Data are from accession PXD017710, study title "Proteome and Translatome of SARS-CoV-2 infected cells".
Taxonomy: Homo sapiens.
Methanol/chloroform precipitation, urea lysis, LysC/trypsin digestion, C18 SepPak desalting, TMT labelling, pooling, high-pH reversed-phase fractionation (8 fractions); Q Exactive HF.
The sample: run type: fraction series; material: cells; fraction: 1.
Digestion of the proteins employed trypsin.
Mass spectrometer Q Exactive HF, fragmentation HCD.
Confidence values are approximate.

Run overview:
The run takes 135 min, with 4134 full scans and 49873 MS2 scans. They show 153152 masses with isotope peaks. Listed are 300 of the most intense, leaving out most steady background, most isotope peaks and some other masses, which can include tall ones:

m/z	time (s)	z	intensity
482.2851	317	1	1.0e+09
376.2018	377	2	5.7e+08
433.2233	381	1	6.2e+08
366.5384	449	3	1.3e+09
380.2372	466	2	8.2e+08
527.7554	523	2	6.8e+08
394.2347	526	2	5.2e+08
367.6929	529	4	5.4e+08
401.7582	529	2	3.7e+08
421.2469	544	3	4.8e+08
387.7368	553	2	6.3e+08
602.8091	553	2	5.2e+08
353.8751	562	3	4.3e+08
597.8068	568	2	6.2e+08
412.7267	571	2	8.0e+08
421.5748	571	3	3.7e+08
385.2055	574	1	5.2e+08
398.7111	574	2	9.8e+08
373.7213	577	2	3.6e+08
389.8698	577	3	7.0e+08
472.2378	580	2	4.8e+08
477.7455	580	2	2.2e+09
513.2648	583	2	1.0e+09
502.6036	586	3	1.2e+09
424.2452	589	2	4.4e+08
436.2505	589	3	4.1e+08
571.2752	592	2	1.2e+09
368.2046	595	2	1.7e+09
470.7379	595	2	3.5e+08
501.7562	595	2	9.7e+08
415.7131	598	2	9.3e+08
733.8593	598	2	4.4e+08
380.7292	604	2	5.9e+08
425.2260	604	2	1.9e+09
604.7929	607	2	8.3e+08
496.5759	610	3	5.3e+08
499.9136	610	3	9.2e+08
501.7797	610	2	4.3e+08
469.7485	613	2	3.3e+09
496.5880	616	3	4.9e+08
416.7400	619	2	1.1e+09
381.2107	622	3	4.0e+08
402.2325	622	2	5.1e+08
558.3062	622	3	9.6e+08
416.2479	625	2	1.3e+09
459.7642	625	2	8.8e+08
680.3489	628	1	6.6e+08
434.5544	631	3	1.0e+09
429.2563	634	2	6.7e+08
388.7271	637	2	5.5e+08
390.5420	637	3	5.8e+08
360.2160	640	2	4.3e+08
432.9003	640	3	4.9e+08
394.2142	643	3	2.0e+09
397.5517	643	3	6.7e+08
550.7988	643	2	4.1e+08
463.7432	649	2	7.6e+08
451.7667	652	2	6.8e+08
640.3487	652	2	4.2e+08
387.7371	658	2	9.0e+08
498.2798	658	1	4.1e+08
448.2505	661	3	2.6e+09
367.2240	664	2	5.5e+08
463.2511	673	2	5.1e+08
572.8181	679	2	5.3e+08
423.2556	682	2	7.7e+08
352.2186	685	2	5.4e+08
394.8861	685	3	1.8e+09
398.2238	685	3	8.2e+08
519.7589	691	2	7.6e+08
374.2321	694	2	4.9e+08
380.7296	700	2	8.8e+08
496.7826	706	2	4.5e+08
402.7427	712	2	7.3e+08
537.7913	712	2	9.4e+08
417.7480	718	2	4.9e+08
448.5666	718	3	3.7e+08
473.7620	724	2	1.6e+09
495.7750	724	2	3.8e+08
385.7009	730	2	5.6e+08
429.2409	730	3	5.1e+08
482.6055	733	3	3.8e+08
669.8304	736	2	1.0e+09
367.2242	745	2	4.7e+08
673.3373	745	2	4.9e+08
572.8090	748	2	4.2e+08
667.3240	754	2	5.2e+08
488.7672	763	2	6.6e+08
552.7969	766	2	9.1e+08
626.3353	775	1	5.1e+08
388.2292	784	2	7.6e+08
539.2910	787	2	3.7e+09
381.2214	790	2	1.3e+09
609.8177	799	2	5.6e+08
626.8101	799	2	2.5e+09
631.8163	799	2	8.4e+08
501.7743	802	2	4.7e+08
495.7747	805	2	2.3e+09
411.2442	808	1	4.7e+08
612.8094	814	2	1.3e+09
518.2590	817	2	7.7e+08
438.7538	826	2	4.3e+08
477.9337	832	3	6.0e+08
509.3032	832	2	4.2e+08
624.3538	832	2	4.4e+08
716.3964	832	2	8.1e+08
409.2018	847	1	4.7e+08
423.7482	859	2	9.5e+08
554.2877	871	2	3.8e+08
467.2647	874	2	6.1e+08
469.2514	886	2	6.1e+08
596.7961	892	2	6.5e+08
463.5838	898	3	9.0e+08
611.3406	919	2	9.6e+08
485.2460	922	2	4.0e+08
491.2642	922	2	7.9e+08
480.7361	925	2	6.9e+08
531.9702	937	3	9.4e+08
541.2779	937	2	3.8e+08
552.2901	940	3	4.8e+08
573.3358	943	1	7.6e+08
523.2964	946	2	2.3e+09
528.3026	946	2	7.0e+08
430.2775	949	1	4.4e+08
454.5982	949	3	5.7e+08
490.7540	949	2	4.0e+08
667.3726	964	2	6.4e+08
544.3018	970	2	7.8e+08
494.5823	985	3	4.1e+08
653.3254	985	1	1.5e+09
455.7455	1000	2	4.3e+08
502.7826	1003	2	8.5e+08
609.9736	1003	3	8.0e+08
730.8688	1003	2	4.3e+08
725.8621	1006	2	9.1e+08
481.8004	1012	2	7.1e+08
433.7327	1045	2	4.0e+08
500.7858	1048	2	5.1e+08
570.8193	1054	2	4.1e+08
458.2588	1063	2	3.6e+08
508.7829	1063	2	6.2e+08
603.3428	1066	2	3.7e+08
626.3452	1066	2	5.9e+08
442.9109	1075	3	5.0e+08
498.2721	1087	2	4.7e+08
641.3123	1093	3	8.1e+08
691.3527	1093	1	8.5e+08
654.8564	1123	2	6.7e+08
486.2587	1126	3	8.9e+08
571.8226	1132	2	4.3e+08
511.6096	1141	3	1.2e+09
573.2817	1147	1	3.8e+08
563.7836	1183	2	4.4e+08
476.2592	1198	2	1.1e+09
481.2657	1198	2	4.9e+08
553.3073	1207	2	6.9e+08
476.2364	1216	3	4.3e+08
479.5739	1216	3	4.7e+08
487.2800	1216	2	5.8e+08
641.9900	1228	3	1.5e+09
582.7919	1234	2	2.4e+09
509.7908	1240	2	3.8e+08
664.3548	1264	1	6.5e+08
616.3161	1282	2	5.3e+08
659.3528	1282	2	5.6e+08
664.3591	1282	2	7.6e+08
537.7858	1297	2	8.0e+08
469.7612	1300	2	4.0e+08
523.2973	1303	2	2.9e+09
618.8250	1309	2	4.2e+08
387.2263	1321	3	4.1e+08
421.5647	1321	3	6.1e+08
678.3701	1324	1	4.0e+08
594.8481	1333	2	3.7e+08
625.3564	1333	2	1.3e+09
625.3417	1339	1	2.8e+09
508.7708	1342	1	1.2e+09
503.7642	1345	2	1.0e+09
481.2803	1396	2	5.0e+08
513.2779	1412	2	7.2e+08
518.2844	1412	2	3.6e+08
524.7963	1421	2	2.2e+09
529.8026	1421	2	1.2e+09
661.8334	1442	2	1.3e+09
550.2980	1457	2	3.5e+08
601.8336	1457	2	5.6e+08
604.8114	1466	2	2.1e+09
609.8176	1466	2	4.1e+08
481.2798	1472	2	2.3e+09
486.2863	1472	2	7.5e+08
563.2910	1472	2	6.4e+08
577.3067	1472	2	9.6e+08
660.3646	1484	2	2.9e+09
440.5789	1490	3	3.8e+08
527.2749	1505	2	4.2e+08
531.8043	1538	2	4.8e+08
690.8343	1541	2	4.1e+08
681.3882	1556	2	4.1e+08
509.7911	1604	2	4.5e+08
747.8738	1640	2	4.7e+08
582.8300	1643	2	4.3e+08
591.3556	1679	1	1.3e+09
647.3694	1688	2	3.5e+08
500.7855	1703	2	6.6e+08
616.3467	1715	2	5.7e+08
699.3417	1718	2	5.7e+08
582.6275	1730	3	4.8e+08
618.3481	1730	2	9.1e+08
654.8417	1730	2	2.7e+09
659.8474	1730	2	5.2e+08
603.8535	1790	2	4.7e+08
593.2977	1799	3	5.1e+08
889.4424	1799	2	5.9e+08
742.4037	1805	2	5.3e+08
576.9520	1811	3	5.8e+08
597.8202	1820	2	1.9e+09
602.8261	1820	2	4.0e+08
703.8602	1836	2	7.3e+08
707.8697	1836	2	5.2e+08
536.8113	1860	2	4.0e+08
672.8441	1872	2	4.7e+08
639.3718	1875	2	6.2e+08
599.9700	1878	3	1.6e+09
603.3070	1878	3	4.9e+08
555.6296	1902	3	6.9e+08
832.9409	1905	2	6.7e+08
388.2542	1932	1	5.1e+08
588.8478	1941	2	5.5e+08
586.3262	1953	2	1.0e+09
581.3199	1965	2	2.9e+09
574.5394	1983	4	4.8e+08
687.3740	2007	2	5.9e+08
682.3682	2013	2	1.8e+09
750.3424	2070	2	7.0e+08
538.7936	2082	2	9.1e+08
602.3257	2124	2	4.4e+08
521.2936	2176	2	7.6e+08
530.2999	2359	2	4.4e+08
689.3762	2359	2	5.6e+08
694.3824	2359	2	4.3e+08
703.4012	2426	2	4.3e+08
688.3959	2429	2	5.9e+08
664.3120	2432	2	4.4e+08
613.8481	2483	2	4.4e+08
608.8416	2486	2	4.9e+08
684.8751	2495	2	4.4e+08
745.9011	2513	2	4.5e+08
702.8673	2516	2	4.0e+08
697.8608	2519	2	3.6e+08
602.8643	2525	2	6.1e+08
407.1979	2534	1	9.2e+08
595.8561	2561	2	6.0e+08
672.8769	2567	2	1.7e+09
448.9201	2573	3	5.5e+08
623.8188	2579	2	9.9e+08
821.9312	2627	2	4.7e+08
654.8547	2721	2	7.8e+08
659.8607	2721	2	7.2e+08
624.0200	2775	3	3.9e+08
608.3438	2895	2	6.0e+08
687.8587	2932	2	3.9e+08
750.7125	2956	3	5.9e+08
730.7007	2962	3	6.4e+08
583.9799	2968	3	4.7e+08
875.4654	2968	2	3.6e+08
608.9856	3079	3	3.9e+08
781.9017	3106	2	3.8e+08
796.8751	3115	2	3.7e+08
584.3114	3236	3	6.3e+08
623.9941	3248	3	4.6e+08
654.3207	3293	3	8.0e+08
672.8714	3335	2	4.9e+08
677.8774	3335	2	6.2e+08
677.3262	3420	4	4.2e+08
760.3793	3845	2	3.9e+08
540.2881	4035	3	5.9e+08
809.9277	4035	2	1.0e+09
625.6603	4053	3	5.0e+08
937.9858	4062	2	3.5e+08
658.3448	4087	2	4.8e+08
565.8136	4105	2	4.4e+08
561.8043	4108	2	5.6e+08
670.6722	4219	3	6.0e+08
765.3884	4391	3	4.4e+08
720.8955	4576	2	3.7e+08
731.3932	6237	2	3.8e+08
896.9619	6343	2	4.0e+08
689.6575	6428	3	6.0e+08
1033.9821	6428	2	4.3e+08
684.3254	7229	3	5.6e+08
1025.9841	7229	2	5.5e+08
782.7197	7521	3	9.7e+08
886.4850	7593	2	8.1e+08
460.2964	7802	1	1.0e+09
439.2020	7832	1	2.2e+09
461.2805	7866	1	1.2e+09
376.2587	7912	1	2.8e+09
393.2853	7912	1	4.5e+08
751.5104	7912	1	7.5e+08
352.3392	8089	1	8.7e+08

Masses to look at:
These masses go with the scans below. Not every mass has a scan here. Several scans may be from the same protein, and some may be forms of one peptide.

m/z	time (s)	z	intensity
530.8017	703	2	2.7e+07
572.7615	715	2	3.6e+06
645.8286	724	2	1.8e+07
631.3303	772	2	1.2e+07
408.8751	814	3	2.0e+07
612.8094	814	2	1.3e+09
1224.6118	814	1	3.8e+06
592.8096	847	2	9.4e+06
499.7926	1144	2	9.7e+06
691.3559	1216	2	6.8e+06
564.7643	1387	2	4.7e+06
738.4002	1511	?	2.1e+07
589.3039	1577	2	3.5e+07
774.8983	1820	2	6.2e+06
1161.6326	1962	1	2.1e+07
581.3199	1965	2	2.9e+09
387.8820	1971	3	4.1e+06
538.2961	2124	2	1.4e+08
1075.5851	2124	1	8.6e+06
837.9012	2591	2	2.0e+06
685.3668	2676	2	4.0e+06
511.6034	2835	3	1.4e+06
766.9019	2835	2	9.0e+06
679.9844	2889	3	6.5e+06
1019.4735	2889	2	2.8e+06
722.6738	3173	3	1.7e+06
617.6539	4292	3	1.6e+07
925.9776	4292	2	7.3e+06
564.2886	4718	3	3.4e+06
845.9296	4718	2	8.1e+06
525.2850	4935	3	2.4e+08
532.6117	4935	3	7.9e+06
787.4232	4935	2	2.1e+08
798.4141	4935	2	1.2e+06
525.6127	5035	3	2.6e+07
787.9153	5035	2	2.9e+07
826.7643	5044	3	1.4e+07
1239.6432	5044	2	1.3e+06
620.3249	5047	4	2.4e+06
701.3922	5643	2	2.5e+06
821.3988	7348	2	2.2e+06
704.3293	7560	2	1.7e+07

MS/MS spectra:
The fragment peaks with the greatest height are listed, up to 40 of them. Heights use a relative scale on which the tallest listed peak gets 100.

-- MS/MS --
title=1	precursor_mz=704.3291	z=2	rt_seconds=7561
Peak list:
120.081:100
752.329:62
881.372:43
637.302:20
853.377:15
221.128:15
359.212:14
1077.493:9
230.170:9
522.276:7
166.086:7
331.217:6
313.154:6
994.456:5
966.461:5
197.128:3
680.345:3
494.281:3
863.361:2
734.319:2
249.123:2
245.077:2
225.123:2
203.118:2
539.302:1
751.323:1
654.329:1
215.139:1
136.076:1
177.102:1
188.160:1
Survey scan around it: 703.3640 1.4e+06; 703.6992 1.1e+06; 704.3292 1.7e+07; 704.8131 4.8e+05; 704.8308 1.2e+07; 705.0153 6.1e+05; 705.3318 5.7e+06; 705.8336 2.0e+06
Peak annotations:
120.081 → immonium F
752.329 → b_4
881.372 → b_5
637.302 → b_3
853.377 → a_5
221.128 → TF-CO internal
359.212 → b_1
1077.493 → b_7-H2O
230.170 → intact tag
522.276 → b_2
166.086 → y_1
331.217 → a_1
313.154 → y_2
994.456 → b_6
966.461 → a_6
197.128 → LT-H2O internal
494.281 → a_2
863.361 → b_5-H2O
734.319 → b_4-H2O
249.123 → TF internal
245.077 → DE internal
215.139 → LT internal
136.076 → immonium Y
Peptide matches:
- (tmt)-EYDDELTFF (confident)
Protein: Harmonin (USH1C, Q9Y6N9)

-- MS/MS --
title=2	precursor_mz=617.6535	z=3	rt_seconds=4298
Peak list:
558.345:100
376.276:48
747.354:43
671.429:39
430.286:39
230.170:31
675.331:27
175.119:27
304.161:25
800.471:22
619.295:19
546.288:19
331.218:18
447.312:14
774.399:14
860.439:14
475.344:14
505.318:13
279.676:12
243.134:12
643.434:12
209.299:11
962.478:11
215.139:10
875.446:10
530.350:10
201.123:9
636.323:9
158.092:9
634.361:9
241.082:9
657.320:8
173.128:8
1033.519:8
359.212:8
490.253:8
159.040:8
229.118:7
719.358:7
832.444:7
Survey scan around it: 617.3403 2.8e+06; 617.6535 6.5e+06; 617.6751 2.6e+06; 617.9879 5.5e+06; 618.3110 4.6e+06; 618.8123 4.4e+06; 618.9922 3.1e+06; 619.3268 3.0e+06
Peak annotations:
376.276 → y_1
747.354 → b_4
230.170 → intact tag
619.295 → b_3
331.218 → a_1
860.439 → b_5
505.318 → y_2
634.361 → y_3
359.212 → b_1
490.253 → b_2
719.358 → a_4
832.444 → a_5
Peptide matches:
- (tmt)-EMEQIVEEEEK(tmt) (confident)
Protein: Harmonin (USH1C, Q9Y6N9)

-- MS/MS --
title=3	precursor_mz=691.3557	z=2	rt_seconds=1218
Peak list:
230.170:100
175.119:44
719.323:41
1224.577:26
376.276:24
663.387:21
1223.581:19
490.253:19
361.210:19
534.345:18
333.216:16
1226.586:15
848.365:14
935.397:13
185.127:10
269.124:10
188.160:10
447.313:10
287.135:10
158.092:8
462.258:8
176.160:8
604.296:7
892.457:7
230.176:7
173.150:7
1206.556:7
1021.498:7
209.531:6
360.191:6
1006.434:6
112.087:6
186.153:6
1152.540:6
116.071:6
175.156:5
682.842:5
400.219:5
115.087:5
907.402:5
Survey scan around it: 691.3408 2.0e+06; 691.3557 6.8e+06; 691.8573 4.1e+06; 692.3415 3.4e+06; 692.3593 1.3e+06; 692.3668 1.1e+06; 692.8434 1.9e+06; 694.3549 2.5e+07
Peak annotations:
230.170 → intact tag
719.323 → b_4
376.276 → y_1
663.387 → y_4
490.253 → b_2
361.210 → b_1
534.345 → y_3
333.216 → a_1
848.365 → b_5
935.397 → b_6
447.313 → y_2
462.258 → a_2
604.296 → b_3
892.457 → y_6
1021.498 → y_7
1006.434 → b_7
682.842 → prec-NH3++
907.402 → a_6
Peptide matches:
- (tmt)-MENDESAK(tmt) (confident)
Protein: Myelin expression factor 2 (MYEF2, Q9P2K5)

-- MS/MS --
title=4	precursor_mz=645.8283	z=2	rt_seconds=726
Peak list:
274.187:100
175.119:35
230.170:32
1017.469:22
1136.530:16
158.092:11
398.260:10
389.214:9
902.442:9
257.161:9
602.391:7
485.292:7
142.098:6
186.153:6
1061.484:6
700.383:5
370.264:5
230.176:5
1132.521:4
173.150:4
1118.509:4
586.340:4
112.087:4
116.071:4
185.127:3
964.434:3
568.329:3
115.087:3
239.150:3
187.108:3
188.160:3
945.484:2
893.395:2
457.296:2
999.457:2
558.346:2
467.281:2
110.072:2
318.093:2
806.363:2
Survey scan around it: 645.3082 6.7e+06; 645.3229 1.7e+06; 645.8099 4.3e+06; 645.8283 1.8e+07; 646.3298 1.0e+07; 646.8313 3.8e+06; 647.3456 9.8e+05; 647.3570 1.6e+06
Peak annotations:
274.187 → y_2
175.119 → y_1
230.170 → intact tag
1017.469 → b_8
158.092 → y_1-NH3
398.260 → b_2
389.214 → y_3
902.442 → b_7
257.161 → y_2-NH3
485.292 → b_3
700.383 → b_5
370.264 → a_2
586.340 → b_4
112.087 → immonium R-NH3
964.434 → y_9
568.329 → b_4-H2O
893.395 → y_8
457.296 → a_3
999.457 → b_8-H2O
558.346 → a_4
467.281 → b_3-H2O
318.093 → SDD internal
806.363 → y_7
Peptide matches:
- (tmt)-PASTNSDDVR (confident)
Protein: Glucose-6-phosphate 1-dehydrogenase (G6PD, P11413)

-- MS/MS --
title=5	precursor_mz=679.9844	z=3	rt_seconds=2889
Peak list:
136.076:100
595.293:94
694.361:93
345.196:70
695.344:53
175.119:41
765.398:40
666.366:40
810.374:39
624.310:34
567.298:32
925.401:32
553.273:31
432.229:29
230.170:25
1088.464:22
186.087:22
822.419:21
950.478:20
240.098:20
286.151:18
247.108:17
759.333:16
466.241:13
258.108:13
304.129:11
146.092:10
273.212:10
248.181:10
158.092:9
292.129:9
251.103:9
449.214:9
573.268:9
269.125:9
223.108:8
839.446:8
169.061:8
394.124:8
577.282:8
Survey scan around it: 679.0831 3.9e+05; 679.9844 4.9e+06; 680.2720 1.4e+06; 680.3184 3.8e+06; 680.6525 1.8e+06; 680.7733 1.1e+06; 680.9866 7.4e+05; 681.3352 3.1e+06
Peak annotations:
136.076 → immonium Y
595.293 → b_3
694.361 → b_4
345.196 → b_1
695.344 → y_6
175.119 → y_1
765.398 → b_5
666.366 → a_4
810.374 → y_7
624.310 → y_5
567.298 → a_3
925.401 → y_8
553.273 → y_4
432.229 → b_2
230.170 → intact tag
1088.464 → y_9
186.087 → GQ internal
822.419 → b_6
950.478 → b_7
286.151 → y_2-NH3
466.241 → y_3
258.108 → DAA internal
158.092 → y_1-NH3
292.129 → QY internal
251.103 → SY internal
449.214 → y_3-NH3
223.108 → SY-CO internal
394.124 → YDD internal
577.282 → b_3-H2O
Peptide matches:
- (tmt)-N(deam)SYVAGQYDDAASYQR (confident)
Protein: Glucose-6-phosphate 1-dehydrogenase (G6PD, P11413)

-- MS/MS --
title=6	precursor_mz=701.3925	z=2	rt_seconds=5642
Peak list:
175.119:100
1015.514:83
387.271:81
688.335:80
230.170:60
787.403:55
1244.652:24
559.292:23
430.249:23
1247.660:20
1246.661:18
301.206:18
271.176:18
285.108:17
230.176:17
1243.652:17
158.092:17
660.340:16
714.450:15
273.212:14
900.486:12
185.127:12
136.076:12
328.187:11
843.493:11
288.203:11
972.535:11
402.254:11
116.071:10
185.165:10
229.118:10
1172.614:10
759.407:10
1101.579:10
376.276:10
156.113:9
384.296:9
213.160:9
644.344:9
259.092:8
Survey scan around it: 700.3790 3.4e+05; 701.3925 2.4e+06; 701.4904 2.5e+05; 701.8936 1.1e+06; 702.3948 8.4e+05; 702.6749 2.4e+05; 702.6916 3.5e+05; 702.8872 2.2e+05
Peak annotations:
175.119 → y_1
1015.514 → b_7
387.271 → y_3
688.335 → b_4
230.170 → intact tag
787.403 → b_5
559.292 → b_3
430.249 → b_2
301.206 → b_1
271.176 → y_2-NH3
158.092 → y_1-NH3
660.340 → a_4
714.450 → y_6
273.212 → a_1
900.486 → b_6
328.187 → VLD internal
843.493 → y_7
288.203 → y_2
972.535 → y_8
402.254 → a_2
185.165 → VL-CO internal
229.118 → EV internal
759.407 → a_5
1101.579 → y_9
213.160 → VL internal
259.092 → EE internal
Peptide matches:
- (tmt)-AEEEVLDVLR (confident)
Protein: BTB/POZ domain-containing protein KCTD18 (KCTD18, Q6PI47)

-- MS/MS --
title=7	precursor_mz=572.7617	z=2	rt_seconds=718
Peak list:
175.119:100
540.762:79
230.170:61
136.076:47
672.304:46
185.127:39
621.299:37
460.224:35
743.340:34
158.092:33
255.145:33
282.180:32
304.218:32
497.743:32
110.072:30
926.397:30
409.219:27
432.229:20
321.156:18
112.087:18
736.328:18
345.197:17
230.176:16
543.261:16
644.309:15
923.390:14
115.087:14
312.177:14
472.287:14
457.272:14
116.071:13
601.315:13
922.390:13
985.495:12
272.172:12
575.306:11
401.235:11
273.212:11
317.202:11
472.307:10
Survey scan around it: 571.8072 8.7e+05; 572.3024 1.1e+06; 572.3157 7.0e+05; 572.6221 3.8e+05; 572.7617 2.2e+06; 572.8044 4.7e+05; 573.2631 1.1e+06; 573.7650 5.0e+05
Peak annotations:
175.119 → y_1
540.762 → prec-CH4SO++
230.170 → intact tag
136.076 → immonium Y
672.304 → b_4-CH4SO
621.299 → y_5-CH4SO
460.224 → b_2
743.340 → b_5-CH4SO
158.092 → y_1-NH3
409.219 → y_3
432.229 → a_2
321.156 → y_2-NH3
112.087 → immonium R-NH3
736.328 → y_6-CH4SO
345.197 → b_1
543.261 → b_3-CH4SO
317.202 → a_1
Peptide matches:
- (tmt)-DDM(ox)EAYR (probable)
Protein: TBC1 domain family member 2A (TBC1D2, Q9BYX2)

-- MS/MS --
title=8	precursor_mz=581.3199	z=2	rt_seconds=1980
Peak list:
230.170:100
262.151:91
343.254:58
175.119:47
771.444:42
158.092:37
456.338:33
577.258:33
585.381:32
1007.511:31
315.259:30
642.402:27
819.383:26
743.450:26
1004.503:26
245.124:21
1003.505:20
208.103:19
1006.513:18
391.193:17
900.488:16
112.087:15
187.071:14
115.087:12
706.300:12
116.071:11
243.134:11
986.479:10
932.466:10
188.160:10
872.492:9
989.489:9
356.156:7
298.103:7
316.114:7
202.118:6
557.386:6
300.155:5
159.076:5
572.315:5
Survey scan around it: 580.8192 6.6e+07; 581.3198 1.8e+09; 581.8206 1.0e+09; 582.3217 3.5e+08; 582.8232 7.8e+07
Peak annotations:
230.170 → intact tag
262.151 → y_2
343.254 → b_1
175.119 → y_1
771.444 → b_5
158.092 → y_1-NH3
456.338 → b_2
577.258 → y_5
585.381 → b_3
315.259 → a_1
642.402 → b_4
819.383 → y_7
743.450 → a_5
245.124 → y_2-NH3
391.193 → y_3
900.488 → b_6
112.087 → immonium R-NH3
187.071 → EG internal
706.300 → y_6
243.134 → LE internal
872.492 → a_6
298.103 → EGE-H2O internal
316.114 → EGE internal
557.386 → a_3
300.155 → LEG internal
159.076 → EG-CO internal
572.315 → prec-H2O++
Peptide matches:
- (tmt)-LLEGEESR (confident)
Protein: Keratin, type II cytoskeletal 8 (KRT8, P05787) (or a close relative)

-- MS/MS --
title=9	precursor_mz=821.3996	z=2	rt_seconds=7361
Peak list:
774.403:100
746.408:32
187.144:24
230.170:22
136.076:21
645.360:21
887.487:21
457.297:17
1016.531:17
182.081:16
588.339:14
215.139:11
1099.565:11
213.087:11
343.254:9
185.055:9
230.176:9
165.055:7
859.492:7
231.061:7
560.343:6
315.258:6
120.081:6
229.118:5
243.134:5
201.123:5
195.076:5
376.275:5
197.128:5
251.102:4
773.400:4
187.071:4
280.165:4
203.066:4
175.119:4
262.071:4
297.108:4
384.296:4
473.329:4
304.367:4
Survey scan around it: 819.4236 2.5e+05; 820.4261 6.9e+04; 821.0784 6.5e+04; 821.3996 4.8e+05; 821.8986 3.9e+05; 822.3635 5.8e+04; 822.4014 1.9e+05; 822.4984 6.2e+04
Peak annotations:
774.403 → b_5
746.408 → a_5
187.144 → TL-CO internal
230.170 → intact tag
136.076 → immonium Y
645.360 → b_4
887.487 → b_6
457.297 → b_2
1016.531 → b_7
182.081 → y_1
588.339 → b_3
215.139 → TL internal
1099.565 → b_8-H2O
343.254 → b_1
859.492 → a_6
231.061 → DD internal
560.343 → a_3
315.258 → a_1
229.118 → LD internal
243.134 → EI internal
201.123 → LD-CO internal
197.128 → TL-H2O internal
187.071 → GE internal
203.066 → DD-CO internal
297.108 → y_2
Peptide matches:
- (tmt)-LNMGEIETLDDY (confident)
Protein: GRB10-interacting GYF protein 2 (GIGYF2, Q6Y7W6)

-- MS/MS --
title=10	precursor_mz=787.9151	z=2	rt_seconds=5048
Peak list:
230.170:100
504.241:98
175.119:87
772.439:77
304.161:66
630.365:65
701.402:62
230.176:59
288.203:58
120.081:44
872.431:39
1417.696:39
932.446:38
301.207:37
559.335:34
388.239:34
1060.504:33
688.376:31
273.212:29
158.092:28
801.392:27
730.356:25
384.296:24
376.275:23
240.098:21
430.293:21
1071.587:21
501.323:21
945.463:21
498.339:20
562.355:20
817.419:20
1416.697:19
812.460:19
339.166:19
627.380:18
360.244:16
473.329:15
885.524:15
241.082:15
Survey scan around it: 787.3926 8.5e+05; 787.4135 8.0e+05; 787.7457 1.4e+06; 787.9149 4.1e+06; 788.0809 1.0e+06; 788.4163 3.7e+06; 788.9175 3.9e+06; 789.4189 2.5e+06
Peak annotations:
230.170 → intact tag
504.241 → y_4
175.119 → y_1
772.439 → b_6
304.161 → y_2
630.365 → b_4
701.402 → b_5
301.207 → b_1
388.239 → b_2
273.212 → a_1
158.092 → y_1-NH3
1071.587 → b_9
501.323 → b_3
945.463 → y_9
360.244 → a_2
473.329 → a_3
885.524 → b_7
Peptide matches:
- (tmt)-ASLEAAIADAEQ(deam)R (confident)
Protein: Keratin, type II cytoskeletal 8 (KRT8, P05787) (or a close relative)

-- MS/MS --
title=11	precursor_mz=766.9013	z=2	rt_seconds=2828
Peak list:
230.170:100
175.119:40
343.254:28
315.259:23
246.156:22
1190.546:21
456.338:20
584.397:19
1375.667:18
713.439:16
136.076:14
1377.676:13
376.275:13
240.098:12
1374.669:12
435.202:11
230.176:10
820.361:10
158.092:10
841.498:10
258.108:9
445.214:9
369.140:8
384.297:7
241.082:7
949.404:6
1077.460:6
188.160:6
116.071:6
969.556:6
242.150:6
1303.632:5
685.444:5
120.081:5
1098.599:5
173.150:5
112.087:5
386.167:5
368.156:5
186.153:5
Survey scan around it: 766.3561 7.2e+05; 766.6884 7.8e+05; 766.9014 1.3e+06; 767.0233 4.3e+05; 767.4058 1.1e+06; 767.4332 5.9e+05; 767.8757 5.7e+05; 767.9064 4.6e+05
Peak annotations:
230.170 → intact tag
175.119 → y_1
343.254 → b_1
315.259 → a_1
1190.546 → y_9
456.338 → b_2
584.397 → b_3
713.439 → b_4
240.098 → QE-H2O internal
435.202 → y_3
820.361 → y_6
158.092 → y_1-NH3
841.498 → b_5
258.108 → QE internal
949.404 → y_7
1077.460 → y_8
969.556 → b_6
242.150 → LQ internal
685.444 → a_4
1098.599 → b_7
112.087 → immonium R-NH3
386.167 → QEQ internal
368.156 → QEQ-H2O internal
Peptide matches:
- (tmt)-ILQEQQEMER (confident)
Protein: Harmonin (USH1C, Q9Y6N9)

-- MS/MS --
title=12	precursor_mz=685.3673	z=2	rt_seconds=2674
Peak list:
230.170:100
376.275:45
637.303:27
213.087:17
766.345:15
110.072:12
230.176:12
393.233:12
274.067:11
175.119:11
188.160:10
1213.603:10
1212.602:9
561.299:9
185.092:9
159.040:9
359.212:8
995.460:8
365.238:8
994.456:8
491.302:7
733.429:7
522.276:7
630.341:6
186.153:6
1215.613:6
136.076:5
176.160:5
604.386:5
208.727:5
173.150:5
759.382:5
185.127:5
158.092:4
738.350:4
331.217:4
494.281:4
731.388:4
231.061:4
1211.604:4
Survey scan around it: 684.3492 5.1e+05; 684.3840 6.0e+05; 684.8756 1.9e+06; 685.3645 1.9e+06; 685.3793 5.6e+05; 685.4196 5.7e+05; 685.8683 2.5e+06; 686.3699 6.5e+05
Peak annotations:
230.170 → intact tag
376.275 → y_1
637.303 → b_3
766.345 → b_4
393.233 → b_1
995.460 → b_6 isotope
365.238 → a_1
994.456 → b_6
491.302 → y_2
733.429 → y_4
522.276 → b_2
136.076 → immonium Y
604.386 → y_3
738.350 → a_4
494.281 → a_2
Peptide matches:
- (tmt)-YEDEIN(deam)K(tmt) (confident)
Protein: Keratin, type II cytoskeletal 8 (KRT8, P05787) (or a close relative)

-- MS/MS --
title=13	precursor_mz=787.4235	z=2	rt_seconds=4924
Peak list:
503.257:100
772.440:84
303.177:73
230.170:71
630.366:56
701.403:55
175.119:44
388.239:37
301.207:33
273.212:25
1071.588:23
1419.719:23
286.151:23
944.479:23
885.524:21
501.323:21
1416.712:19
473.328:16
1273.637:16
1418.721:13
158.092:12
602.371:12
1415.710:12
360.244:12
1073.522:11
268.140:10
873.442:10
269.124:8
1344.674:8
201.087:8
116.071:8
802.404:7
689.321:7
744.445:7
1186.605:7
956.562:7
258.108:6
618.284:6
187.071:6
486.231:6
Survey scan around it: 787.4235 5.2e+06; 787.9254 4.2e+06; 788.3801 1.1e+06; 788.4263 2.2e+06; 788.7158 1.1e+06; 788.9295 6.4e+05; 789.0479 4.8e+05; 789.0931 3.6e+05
Compared with scan 10, this peptide measures about 0.98 Da lighter. Shared peaks include that scan's b_2, b_3, b_4, b_5, b_6, b_7, b_9 and y_1. Shifted by that mass: that scan's y_2 to 303.177, y_4 to 503.257, y_9 to 944.479.
Peak annotations:
503.257 → y_4
772.440 → b_6
303.177 → y_2
230.170 → intact tag
630.366 → b_4
701.403 → b_5
175.119 → y_1
388.239 → b_2
301.207 → b_1
273.212 → a_1
1071.588 → b_9
286.151 → y_2-NH3
944.479 → y_9
885.524 → b_7
501.323 → b_3
473.328 → a_3
1273.637 → y_12
158.092 → y_1-NH3
602.371 → a_4
360.244 → a_2
1073.522 → y_10
873.442 → y_8
201.087 → EA internal
802.404 → y_7
689.321 → y_6
744.445 → a_6
1186.605 → y_11
956.562 → b_8
258.108 → EQ internal
618.284 → y_5
187.071 → AD internal
486.231 → y_4-NH3
Peptide matches:
- (tmt)-ASLEAAIADAEQR (confident)
Protein: Keratin, type II cytoskeletal 8 (KRT8, P05787) (or a close relative)

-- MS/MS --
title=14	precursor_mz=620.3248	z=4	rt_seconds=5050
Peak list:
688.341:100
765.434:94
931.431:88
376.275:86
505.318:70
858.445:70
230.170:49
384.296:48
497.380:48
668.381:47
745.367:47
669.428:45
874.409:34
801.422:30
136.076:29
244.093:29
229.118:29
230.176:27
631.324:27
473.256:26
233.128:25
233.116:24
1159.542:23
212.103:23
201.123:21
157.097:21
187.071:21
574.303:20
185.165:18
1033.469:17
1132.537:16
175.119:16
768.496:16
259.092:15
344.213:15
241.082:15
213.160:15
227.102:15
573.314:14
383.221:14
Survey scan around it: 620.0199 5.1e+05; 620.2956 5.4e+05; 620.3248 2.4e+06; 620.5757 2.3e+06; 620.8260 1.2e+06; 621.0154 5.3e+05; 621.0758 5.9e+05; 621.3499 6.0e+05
Peak annotations:
688.341 → b_5
765.434 → y_4
931.431 → b_8
376.275 → y_1
505.318 → y_2
230.170 → intact tag
668.381 → y_3
745.367 → b_6
874.409 → b_7
136.076 → immonium Y
244.093 → NE internal
229.118 → VE internal
631.324 → b_4
473.256 → b_2
1159.542 → b_10
201.123 → VE-CO internal
157.097 → GV internal
187.071 → GE internal
574.303 → b_3
185.165 → VL-CO internal
344.213 → b_1
213.160 → VL internal
227.102 → EP internal
383.221 → y_4++
Peptide matches:
- (tmt)-NETGGGEGVEVLVNEPYEK(tmt) (confident)
Protein: Phosphatidylinositol transfer protein alpha isoform (PITPNA, Q00169)

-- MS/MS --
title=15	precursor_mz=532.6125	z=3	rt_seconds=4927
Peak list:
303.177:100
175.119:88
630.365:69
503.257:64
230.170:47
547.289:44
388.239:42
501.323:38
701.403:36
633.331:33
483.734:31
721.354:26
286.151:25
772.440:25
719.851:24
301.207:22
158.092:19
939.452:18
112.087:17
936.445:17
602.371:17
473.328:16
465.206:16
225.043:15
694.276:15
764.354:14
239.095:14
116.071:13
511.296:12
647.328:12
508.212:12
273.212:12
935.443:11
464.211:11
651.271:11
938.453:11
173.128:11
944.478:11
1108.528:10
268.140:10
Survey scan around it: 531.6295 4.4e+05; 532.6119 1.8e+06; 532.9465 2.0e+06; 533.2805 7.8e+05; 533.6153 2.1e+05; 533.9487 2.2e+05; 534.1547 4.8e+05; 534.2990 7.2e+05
Compared with scan 13, this peptide measures about 21.98 Da heavier. Recurring here: that scan's b_2, b_3, b_4, b_5, b_6, y_1, y_2 and y_4.
Peak annotations:
303.177 → y_2
175.119 → y_1
630.365 → b_4
503.257 → y_4
230.170 → intact tag
388.239 → b_2
501.323 → b_3
701.403 → b_5
483.734 → y_9++
286.151 → y_2-NH3
772.440 → b_6
301.207 → b_1
158.092 → y_1-NH3
112.087 → immonium R-NH3
602.371 → a_4
473.328 → a_3
694.276 → y_6-NH3
273.212 → a_1
Peptide matches:
- (tmt)-ASLEAAIADAEQR with a sodium ion in place of a proton (+21.982 Da); the site is not settled (probable)
Protein: Keratin, type II cytoskeletal 8 (KRT8, P05787) (or a close relative)

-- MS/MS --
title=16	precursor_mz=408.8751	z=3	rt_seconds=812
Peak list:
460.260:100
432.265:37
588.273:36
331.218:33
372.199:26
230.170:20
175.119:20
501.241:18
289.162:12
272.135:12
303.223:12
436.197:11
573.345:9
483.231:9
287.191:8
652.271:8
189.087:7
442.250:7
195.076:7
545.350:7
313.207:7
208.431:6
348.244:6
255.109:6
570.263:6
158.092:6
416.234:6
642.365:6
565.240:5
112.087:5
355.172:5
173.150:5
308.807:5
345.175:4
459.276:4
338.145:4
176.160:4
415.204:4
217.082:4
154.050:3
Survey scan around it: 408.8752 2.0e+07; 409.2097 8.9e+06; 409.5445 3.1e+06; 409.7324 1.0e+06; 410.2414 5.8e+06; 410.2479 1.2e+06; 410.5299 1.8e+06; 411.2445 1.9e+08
Peak annotations:
460.260 → b_2
432.265 → a_2
588.273 → y_5-CH4SO
331.218 → b_1
372.199 → y_3-CH4SO
230.170 → intact tag
175.119 → y_1
501.241 → y_4-CH4SO
289.162 → y_2
272.135 → y_2-NH3
303.223 → a_1
436.197 → y_3
573.345 → b_3
652.271 → y_5
189.087 → SE-CO internal
442.250 → b_2-H2O
545.350 → a_3
158.092 → y_1-NH3
642.365 → b_4-H2O
565.240 → y_4
112.087 → immonium R-NH3
217.082 → SE internal
Peptide matches:
- (tmt)-TEISEM(ox)NR (confident)
Protein: Keratin, type II cytoskeletal 8 (KRT8, P05787) (or a close relative)

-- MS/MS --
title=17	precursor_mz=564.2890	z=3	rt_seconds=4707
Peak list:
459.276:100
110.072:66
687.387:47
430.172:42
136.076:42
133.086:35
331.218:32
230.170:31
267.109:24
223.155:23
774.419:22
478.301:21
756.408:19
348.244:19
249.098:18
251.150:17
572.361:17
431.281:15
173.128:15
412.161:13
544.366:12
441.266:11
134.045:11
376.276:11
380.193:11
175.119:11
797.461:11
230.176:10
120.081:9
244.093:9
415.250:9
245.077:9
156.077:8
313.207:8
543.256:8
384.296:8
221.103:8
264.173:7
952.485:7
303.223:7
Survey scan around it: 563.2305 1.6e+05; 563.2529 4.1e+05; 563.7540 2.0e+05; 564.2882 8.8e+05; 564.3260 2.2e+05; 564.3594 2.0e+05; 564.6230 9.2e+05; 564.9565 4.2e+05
Peak annotations:
459.276 → b_2
110.072 → immonium H
687.387 → b_4
430.172 → YEH internal
136.076 → immonium Y
331.218 → b_1
230.170 → intact tag
267.109 → EH internal
223.155 → HI-CO internal
774.419 → b_5
756.408 → b_5-H2O
249.098 → EH-H2O internal
251.150 → HI internal
572.361 → b_3
431.281 → a_2
412.161 → YEH-H2O internal
544.366 → a_3
441.266 → b_2-H2O
134.045 → y_1
380.193 → EHI internal
244.093 → y_2-H2O
245.077 → y_2-NH3
543.256 → LYEH internal
303.223 → a_1
Peptide matches:
- (tmt)-TQIDSLYEHIQD (confident)
Protein: Long-chain-fatty-acid--CoA ligase 5 (ACSL5, Q9ULC5)

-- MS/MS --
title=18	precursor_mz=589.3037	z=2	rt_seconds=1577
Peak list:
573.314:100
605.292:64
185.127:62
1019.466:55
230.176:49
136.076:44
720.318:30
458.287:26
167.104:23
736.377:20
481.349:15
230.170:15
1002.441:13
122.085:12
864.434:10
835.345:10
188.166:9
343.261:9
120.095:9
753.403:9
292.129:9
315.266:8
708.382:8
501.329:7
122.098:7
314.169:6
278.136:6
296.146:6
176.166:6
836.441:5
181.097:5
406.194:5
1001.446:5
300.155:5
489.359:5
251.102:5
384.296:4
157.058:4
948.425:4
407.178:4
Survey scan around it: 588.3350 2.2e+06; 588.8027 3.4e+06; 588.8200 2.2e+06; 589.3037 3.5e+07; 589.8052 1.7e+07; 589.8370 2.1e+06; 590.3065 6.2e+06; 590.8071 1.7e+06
Peak annotations: no assignments
Peptide matches: unidentified

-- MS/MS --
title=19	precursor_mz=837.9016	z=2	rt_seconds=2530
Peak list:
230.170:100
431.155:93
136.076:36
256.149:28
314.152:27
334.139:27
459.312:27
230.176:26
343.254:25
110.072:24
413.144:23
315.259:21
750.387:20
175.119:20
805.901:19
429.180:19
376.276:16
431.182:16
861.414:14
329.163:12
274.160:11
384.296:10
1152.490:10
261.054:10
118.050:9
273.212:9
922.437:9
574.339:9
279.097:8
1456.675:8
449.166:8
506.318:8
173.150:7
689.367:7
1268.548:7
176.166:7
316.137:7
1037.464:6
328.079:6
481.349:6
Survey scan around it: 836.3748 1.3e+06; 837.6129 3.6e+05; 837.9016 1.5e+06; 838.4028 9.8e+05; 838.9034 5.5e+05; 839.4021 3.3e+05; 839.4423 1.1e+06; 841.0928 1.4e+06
Peak annotations:
230.170 → intact tag
136.076 → immonium Y
459.312 → y_2-CH4SO
343.254 → b_1
315.259 → a_1
750.387 → b_4
805.901 → prec-CH4SO++
376.276 → y_1
861.414 → y_6-CH4SO
1152.490 → b_8
922.437 → b_6
574.339 → y_3-CH4SO
506.318 → b_2
689.367 → y_4-CH4SO
1268.548 → y_9-CH4SO
1037.464 → b_7
Peptide matches:
- (tmt)-IYEDGDDDM(ox)K(tmt) (confident)
Protein: Calcyclin-binding protein (CACYBP, Q9HB71)

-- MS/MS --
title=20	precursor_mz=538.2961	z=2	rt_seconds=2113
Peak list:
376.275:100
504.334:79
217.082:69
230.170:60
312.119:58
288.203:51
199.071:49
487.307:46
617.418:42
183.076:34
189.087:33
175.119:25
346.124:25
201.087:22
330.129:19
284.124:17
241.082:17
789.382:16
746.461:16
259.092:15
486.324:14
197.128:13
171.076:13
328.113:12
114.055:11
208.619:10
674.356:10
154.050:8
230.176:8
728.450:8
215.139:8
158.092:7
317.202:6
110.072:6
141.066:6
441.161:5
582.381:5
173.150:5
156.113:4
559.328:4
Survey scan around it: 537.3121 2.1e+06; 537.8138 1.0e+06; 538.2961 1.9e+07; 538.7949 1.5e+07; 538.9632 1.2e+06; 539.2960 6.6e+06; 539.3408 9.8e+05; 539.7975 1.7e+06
Peak annotations:
376.275 → y_1
504.334 → y_2
217.082 → SE internal
230.170 → intact tag
312.119 → b_3-H2O
199.071 → SE-H2O internal
487.307 → y_2-NH3
617.418 → y_3
183.076 → b_2-H2O
189.087 → SE-CO internal
346.124 → SEE internal
201.087 → b_2
330.129 → b_3
241.082 → EE-H2O internal
746.461 → y_4
259.092 → EE internal
486.324 → y_2-H2O
328.113 → SEE-H2O internal
114.055 → b_1
728.450 → y_4-H2O
441.161 → b_4-H2O
Peptide matches:
- (ac)-ASEELQK(tmt) (confident)
Protein: Calcyclin-binding protein (CACYBP, Q9HB71)

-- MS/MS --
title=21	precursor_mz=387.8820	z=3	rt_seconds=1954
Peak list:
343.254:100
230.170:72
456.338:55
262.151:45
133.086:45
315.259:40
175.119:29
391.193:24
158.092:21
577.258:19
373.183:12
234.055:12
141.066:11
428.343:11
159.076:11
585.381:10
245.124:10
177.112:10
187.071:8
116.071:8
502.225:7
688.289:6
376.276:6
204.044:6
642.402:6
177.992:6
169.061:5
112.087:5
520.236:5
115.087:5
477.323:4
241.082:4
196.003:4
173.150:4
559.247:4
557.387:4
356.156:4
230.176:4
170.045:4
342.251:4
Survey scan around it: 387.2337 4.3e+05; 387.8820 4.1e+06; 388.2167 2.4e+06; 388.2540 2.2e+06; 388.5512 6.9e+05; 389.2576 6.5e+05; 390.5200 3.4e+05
Same neutral mass as scan 8, in a different charge state and at about the same time. Shared peaks include that scan's b_1, b_2, b_3, b_4, y_1, y_2, y_3 and y_5.
Peak annotations:
343.254 → b_1
230.170 → intact tag
456.338 → b_2
262.151 → y_2
315.259 → a_1
175.119 → y_1
391.193 → y_3
158.092 → y_1-NH3
577.258 → y_5
373.183 → y_3-H2O
428.343 → a_2
159.076 → EG-CO internal
585.381 → b_3
245.124 → y_2-NH3
187.071 → EG internal
502.225 → y_4-H2O
688.289 → y_6-H2O
642.402 → b_4
169.061 → EG-H2O internal
112.087 → immonium R-NH3
520.236 → y_4
559.247 → y_5-H2O
557.387 → a_3
Peptide matches:
- (tmt)-LLEGEESR (confident)
Protein: Keratin, type II cytoskeletal 8 (KRT8, P05787) (or a close relative)

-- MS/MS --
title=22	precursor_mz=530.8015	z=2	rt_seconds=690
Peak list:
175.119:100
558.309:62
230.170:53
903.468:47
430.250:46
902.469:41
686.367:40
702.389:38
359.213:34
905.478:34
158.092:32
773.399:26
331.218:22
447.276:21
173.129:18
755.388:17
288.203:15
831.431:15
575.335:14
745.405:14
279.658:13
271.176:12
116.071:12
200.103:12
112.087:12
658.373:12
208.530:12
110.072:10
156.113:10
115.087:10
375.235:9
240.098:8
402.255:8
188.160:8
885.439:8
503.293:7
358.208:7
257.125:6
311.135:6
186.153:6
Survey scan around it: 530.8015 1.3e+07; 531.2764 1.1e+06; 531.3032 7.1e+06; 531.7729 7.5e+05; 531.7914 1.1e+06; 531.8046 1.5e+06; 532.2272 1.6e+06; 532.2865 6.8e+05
Peak annotations:
175.119 → y_1
558.309 → b_3
230.170 → intact tag
430.250 → b_2
686.367 → b_4
702.389 → y_6
359.213 → b_1
158.092 → y_1-NH3
773.399 → b_5
331.218 → a_1
755.388 → b_5-H2O
288.203 → y_2
745.405 → a_5
271.176 → y_2-NH3
200.103 → AQ internal
112.087 → immonium R-NH3
658.373 → a_4
375.235 → y_3
402.255 → a_2
503.293 → y_4
358.208 → y_3-NH3
257.125 → QQ internal
Peptide matches:
- (tmt)-EAQQSLR (confident)
Protein: Threonine--tRNA ligase, mitochondrial (TARS2, Q9BW92)

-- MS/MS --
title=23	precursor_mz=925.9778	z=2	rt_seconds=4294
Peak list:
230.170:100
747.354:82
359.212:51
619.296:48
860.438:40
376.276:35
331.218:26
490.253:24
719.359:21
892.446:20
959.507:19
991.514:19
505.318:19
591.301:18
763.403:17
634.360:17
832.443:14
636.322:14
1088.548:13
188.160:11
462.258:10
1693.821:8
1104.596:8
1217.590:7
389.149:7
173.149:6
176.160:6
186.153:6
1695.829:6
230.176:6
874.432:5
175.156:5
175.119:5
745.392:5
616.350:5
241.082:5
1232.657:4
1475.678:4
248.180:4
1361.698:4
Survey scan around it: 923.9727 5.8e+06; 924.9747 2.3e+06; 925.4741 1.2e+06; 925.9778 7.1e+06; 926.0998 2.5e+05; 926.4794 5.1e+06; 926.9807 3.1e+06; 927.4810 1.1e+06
The same neutral mass as scan 2, in a different charge state and at about the same time. Shared peaks include that scan's b_1, b_2, b_3, b_4, b_5, y_1, y_2 and y_3.
Peak annotations:
230.170 → intact tag
747.354 → b_4
359.212 → b_1
619.296 → b_3
860.438 → b_5
376.276 → y_1
331.218 → a_1
490.253 → b_2
719.359 → a_4
892.446 → y_5
959.507 → b_6
991.514 → y_6
505.318 → y_2
591.301 → a_3
763.403 → y_4
634.360 → y_3
832.443 → a_5
1088.548 → b_7
462.258 → a_2
1104.596 → y_7
1217.590 → b_8
389.149 → MEQ internal
874.432 → y_5-H2O
745.392 → y_4-H2O
616.350 → y_3-H2O
1232.657 → y_8
1475.678 → b_10
1361.698 → y_9
Peptide matches:
- (tmt)-EMEQIVEEEEK(tmt) (confident)
Protein: Harmonin (USH1C, Q9Y6N9)

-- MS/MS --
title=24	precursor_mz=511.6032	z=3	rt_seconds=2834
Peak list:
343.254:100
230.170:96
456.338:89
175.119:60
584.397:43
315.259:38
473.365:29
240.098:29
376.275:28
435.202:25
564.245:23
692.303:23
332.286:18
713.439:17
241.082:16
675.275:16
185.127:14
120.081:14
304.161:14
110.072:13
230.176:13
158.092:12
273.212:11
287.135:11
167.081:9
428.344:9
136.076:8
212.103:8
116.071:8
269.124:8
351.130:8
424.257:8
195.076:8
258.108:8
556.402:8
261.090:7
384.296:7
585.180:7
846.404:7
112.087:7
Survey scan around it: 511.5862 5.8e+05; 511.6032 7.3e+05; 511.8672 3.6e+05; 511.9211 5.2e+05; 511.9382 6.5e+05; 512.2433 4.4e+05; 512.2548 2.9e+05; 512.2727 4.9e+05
Same neutral mass as scan 11, in a different charge state and at about the same time. Recurring here: that scan's b_1, b_2, b_3, b_4, y_1 and y_3.
Peak annotations:
343.254 → b_1
230.170 → intact tag
456.338 → b_2
175.119 → y_1
584.397 → b_3
315.259 → a_1
240.098 → QE-H2O internal
435.202 → y_3
564.245 → y_4
692.303 → y_5
713.439 → b_4
675.275 → y_5-NH3
304.161 → y_2
158.092 → y_1-NH3
287.135 → y_2-NH3
428.344 → a_2
258.108 → QE internal
556.402 → a_3
261.090 → EM internal
112.087 → immonium R-NH3
Peptide matches:
- (tmt)-ILQEQQEMER (confident)
Protein: Harmonin (USH1C, Q9Y6N9)

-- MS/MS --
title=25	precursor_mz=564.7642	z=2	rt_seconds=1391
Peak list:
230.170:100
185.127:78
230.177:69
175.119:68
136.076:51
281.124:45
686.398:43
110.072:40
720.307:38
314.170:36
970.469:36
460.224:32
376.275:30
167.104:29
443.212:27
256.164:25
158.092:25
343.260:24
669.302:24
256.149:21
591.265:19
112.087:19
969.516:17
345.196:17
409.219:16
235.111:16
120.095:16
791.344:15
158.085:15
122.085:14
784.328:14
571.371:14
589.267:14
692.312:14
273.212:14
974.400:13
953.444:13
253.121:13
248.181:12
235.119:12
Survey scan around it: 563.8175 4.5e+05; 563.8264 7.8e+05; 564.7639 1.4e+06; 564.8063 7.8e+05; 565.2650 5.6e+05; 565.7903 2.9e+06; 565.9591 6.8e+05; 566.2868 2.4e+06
Compared with scan 7, this peptide measures about 16.00 Da lighter. Recurring here: that scan's b_1, b_2, y_1 and y_3.
Peak annotations:
230.170 → intact tag
175.119 → y_1
136.076 → immonium Y
720.307 → b_4
460.224 → b_2
158.092 → y_1-NH3
669.302 → y_5
591.265 → b_3
112.087 → immonium R-NH3
345.196 → b_1
409.219 → y_3
791.344 → b_5
784.328 → y_6
692.312 → a_4
Peptide matches:
- (tmt)-DDMEAYR (confident)
Protein: TBC1 domain family member 2A (TBC1D2, Q9BYX2)

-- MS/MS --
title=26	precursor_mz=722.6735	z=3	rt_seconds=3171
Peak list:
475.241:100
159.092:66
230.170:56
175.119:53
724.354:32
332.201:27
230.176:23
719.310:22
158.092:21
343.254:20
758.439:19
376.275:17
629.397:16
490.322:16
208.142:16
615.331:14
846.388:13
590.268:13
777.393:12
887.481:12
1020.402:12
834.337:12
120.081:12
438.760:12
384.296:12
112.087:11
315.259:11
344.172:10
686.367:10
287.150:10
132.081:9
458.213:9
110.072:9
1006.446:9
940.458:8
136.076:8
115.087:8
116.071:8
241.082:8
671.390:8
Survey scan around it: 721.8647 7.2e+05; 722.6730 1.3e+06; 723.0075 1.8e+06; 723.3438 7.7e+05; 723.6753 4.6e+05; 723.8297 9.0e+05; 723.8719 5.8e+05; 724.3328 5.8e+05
Peak annotations:
475.241 → y_4
159.092 → immonium W
230.170 → intact tag
175.119 → y_1
724.354 → b_10++
719.310 → y_6
158.092 → y_1-NH3
343.254 → b_1
758.439 → b_4-NH3
629.397 → b_3-NH3
490.322 → b_2
846.388 → b_12++
590.268 → y_5
887.481 → b_5-NH3
1020.402 → y_9
834.337 → y_7
120.081 → immonium F
112.087 → immonium R-NH3
315.259 → a_1
344.172 → y_2-NH3
458.213 → y_4-NH3
Peptide matches:
- (tmt)-IFREEQNGEDEDGGWR (confident)
Protein: GRB10-interacting GYF protein 2 (GIGYF2, Q6Y7W6)

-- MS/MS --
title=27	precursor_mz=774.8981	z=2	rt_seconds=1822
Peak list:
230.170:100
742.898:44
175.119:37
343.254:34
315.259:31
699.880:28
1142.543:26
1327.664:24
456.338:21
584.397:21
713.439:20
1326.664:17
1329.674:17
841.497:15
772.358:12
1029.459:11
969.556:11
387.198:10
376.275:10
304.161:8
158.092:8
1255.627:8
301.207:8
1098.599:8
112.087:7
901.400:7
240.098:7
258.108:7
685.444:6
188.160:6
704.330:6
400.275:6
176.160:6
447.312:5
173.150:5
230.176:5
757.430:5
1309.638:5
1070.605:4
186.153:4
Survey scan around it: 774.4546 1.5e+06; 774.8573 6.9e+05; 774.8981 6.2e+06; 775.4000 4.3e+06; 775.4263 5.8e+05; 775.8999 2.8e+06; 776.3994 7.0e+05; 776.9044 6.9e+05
Relative to scan 11, this peptide measures about 15.99 Da heavier. The peaks in common include scan 11's b_1, b_2, b_3, b_4, b_5, b_6, b_7 and y_1.
Peak annotations:
230.170 → intact tag
742.898 → prec-CH4SO++
175.119 → y_1
343.254 → b_1
315.259 → a_1
1142.543 → y_9-CH4SO
456.338 → b_2
584.397 → b_3
713.439 → b_4
841.497 → b_5
772.358 → y_6-CH4SO
1029.459 → y_8-CH4SO
969.556 → b_6
387.198 → y_3-CH4SO
304.161 → y_2
158.092 → y_1-NH3
1098.599 → b_7
112.087 → immonium R-NH3
901.400 → y_7-CH4SO
685.444 → a_4
1070.605 → a_7
Peptide matches:
- (tmt)-ILQEQQEM(ox)ER (confident)
Protein: Harmonin (USH1C, Q9Y6N9)

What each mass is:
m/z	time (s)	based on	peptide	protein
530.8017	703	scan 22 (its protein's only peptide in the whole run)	(tmt)-EAQQSLR	TARS2 (rests on one peptide)
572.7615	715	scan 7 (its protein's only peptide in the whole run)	(tmt)-DDM(ox)EAYR	TBC1D2 (rests on one peptide)
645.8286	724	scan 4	(tmt)-PASTNSDDVR	G6PD
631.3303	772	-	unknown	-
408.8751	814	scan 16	(tmt)-TEISEM(ox)NR	KRT8 (or a close relative)
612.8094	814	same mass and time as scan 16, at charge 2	(tmt)-TEISEM(ox)NR	KRT8 (or a close relative)
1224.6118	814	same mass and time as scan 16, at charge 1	(tmt)-TEISEM(ox)NR	KRT8 (or a close relative)
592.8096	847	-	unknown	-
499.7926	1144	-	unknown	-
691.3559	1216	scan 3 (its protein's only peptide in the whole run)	(tmt)-MENDESAK(tmt)	MYEF2 (rests on one peptide)
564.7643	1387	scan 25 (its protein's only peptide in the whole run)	(tmt)-DDMEAYR	TBC1D2 (rests on one peptide)
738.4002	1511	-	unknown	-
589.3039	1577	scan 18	unknown	-
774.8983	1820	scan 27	(tmt)-ILQEQQEM(ox)ER	USH1C
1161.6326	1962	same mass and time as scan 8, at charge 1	(tmt)-LLEGEESR	KRT8 (or a close relative)
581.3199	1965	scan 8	(tmt)-LLEGEESR	KRT8 (or a close relative)
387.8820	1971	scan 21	(tmt)-LLEGEESR	KRT8 (or a close relative)
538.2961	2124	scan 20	(ac)-ASEELQK(tmt)	CACYBP
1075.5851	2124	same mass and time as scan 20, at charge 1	(ac)-ASEELQK(tmt)	CACYBP
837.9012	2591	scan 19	(tmt)-IYEDGDDDM(ox)K(tmt)	CACYBP
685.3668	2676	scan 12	(tmt)-YEDEIN(deam)K(tmt)	KRT8 (or a close relative)
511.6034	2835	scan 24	(tmt)-ILQEQQEMER	USH1C
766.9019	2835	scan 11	(tmt)-ILQEQQEMER	USH1C
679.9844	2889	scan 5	(tmt)-N(deam)SYVAGQYDDAASYQR	G6PD
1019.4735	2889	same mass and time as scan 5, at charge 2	(tmt)-N(deam)SYVAGQYDDAASYQR	G6PD
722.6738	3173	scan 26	(tmt)-IFREEQNGEDEDGGWR	GIGYF2
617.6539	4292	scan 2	(tmt)-EMEQIVEEEEK(tmt)	USH1C
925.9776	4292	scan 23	(tmt)-EMEQIVEEEEK(tmt)	USH1C
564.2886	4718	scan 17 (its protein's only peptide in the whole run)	(tmt)-TQIDSLYEHIQD	ACSL5 (rests on one peptide)
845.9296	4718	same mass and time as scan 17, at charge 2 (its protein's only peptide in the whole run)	(tmt)-TQIDSLYEHIQD	ACSL5 (rests on one peptide)
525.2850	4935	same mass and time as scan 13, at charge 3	(tmt)-ASLEAAIADAEQR	KRT8 (or a close relative)
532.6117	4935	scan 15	(tmt)-ASLEAAIADAEQR with a sodium ion in place of a proton (+21.982 Da) (unlocalised)	KRT8 (or a close relative)
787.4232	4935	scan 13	(tmt)-ASLEAAIADAEQR	KRT8 (or a close relative)
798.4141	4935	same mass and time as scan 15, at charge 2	(tmt)-ASLEAAIADAEQR, carrying a sodium ion in place of a proton (+21.982 Da) at an undetermined site	KRT8 (or a close relative)
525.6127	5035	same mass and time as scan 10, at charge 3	(tmt)-ASLEAAIADAEQ(deam)R	KRT8 (or a close relative)
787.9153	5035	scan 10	(tmt)-ASLEAAIADAEQ(deam)R	KRT8 (or a close relative)
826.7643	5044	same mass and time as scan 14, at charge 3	(tmt)-NETGGGEGVEVLVNEPYEK(tmt)	PITPNA
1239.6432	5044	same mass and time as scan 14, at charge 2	(tmt)-NETGGGEGVEVLVNEPYEK(tmt)	PITPNA
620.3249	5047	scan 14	(tmt)-NETGGGEGVEVLVNEPYEK(tmt)	PITPNA
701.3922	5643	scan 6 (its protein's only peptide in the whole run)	(tmt)-AEEEVLDVLR	KCTD18 (rests on one peptide)
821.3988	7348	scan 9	(tmt)-LNMGEIETLDDY	GIGYF2
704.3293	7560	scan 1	(tmt)-EYDDELTFF	USH1C

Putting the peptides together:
- Scans 1, 2, 11, 23, 24 and 27: 3 peptides of Harmonin (USH1C, Q9Y6N9). These scans cover residues 330-339, 359-369 and 544-552 of its 552 residues.
- Scans 4 and 5: 2 peptides of Glucose-6-phosphate 1-dehydrogenase (G6PD, P11413). These scans cover residues 105-120 and 276-285 of its 515 residues.
- Scans 8, 10, 12, 13, 15, 16 and 21: 4 peptides of Keratin, type II cytoskeletal 8 (KRT8, P05787). These scans cover residues 179-185, 305-312, 329-341 and 394-401 of its 483 residues. 2 of the peptides could also come from a close relative.
- Scans 9 and 26: 2 peptides of GRB10-interacting GYF protein 2 (GIGYF2, Q6Y7W6). These scans cover residues 206-221 and 1288-1299 of its 1299 residues.
- Scans 19 and 20: 2 peptides of Calcyclin-binding protein (CACYBP, Q9HB71). These scans cover residues 2-8 and 198-207 of its 228 residues.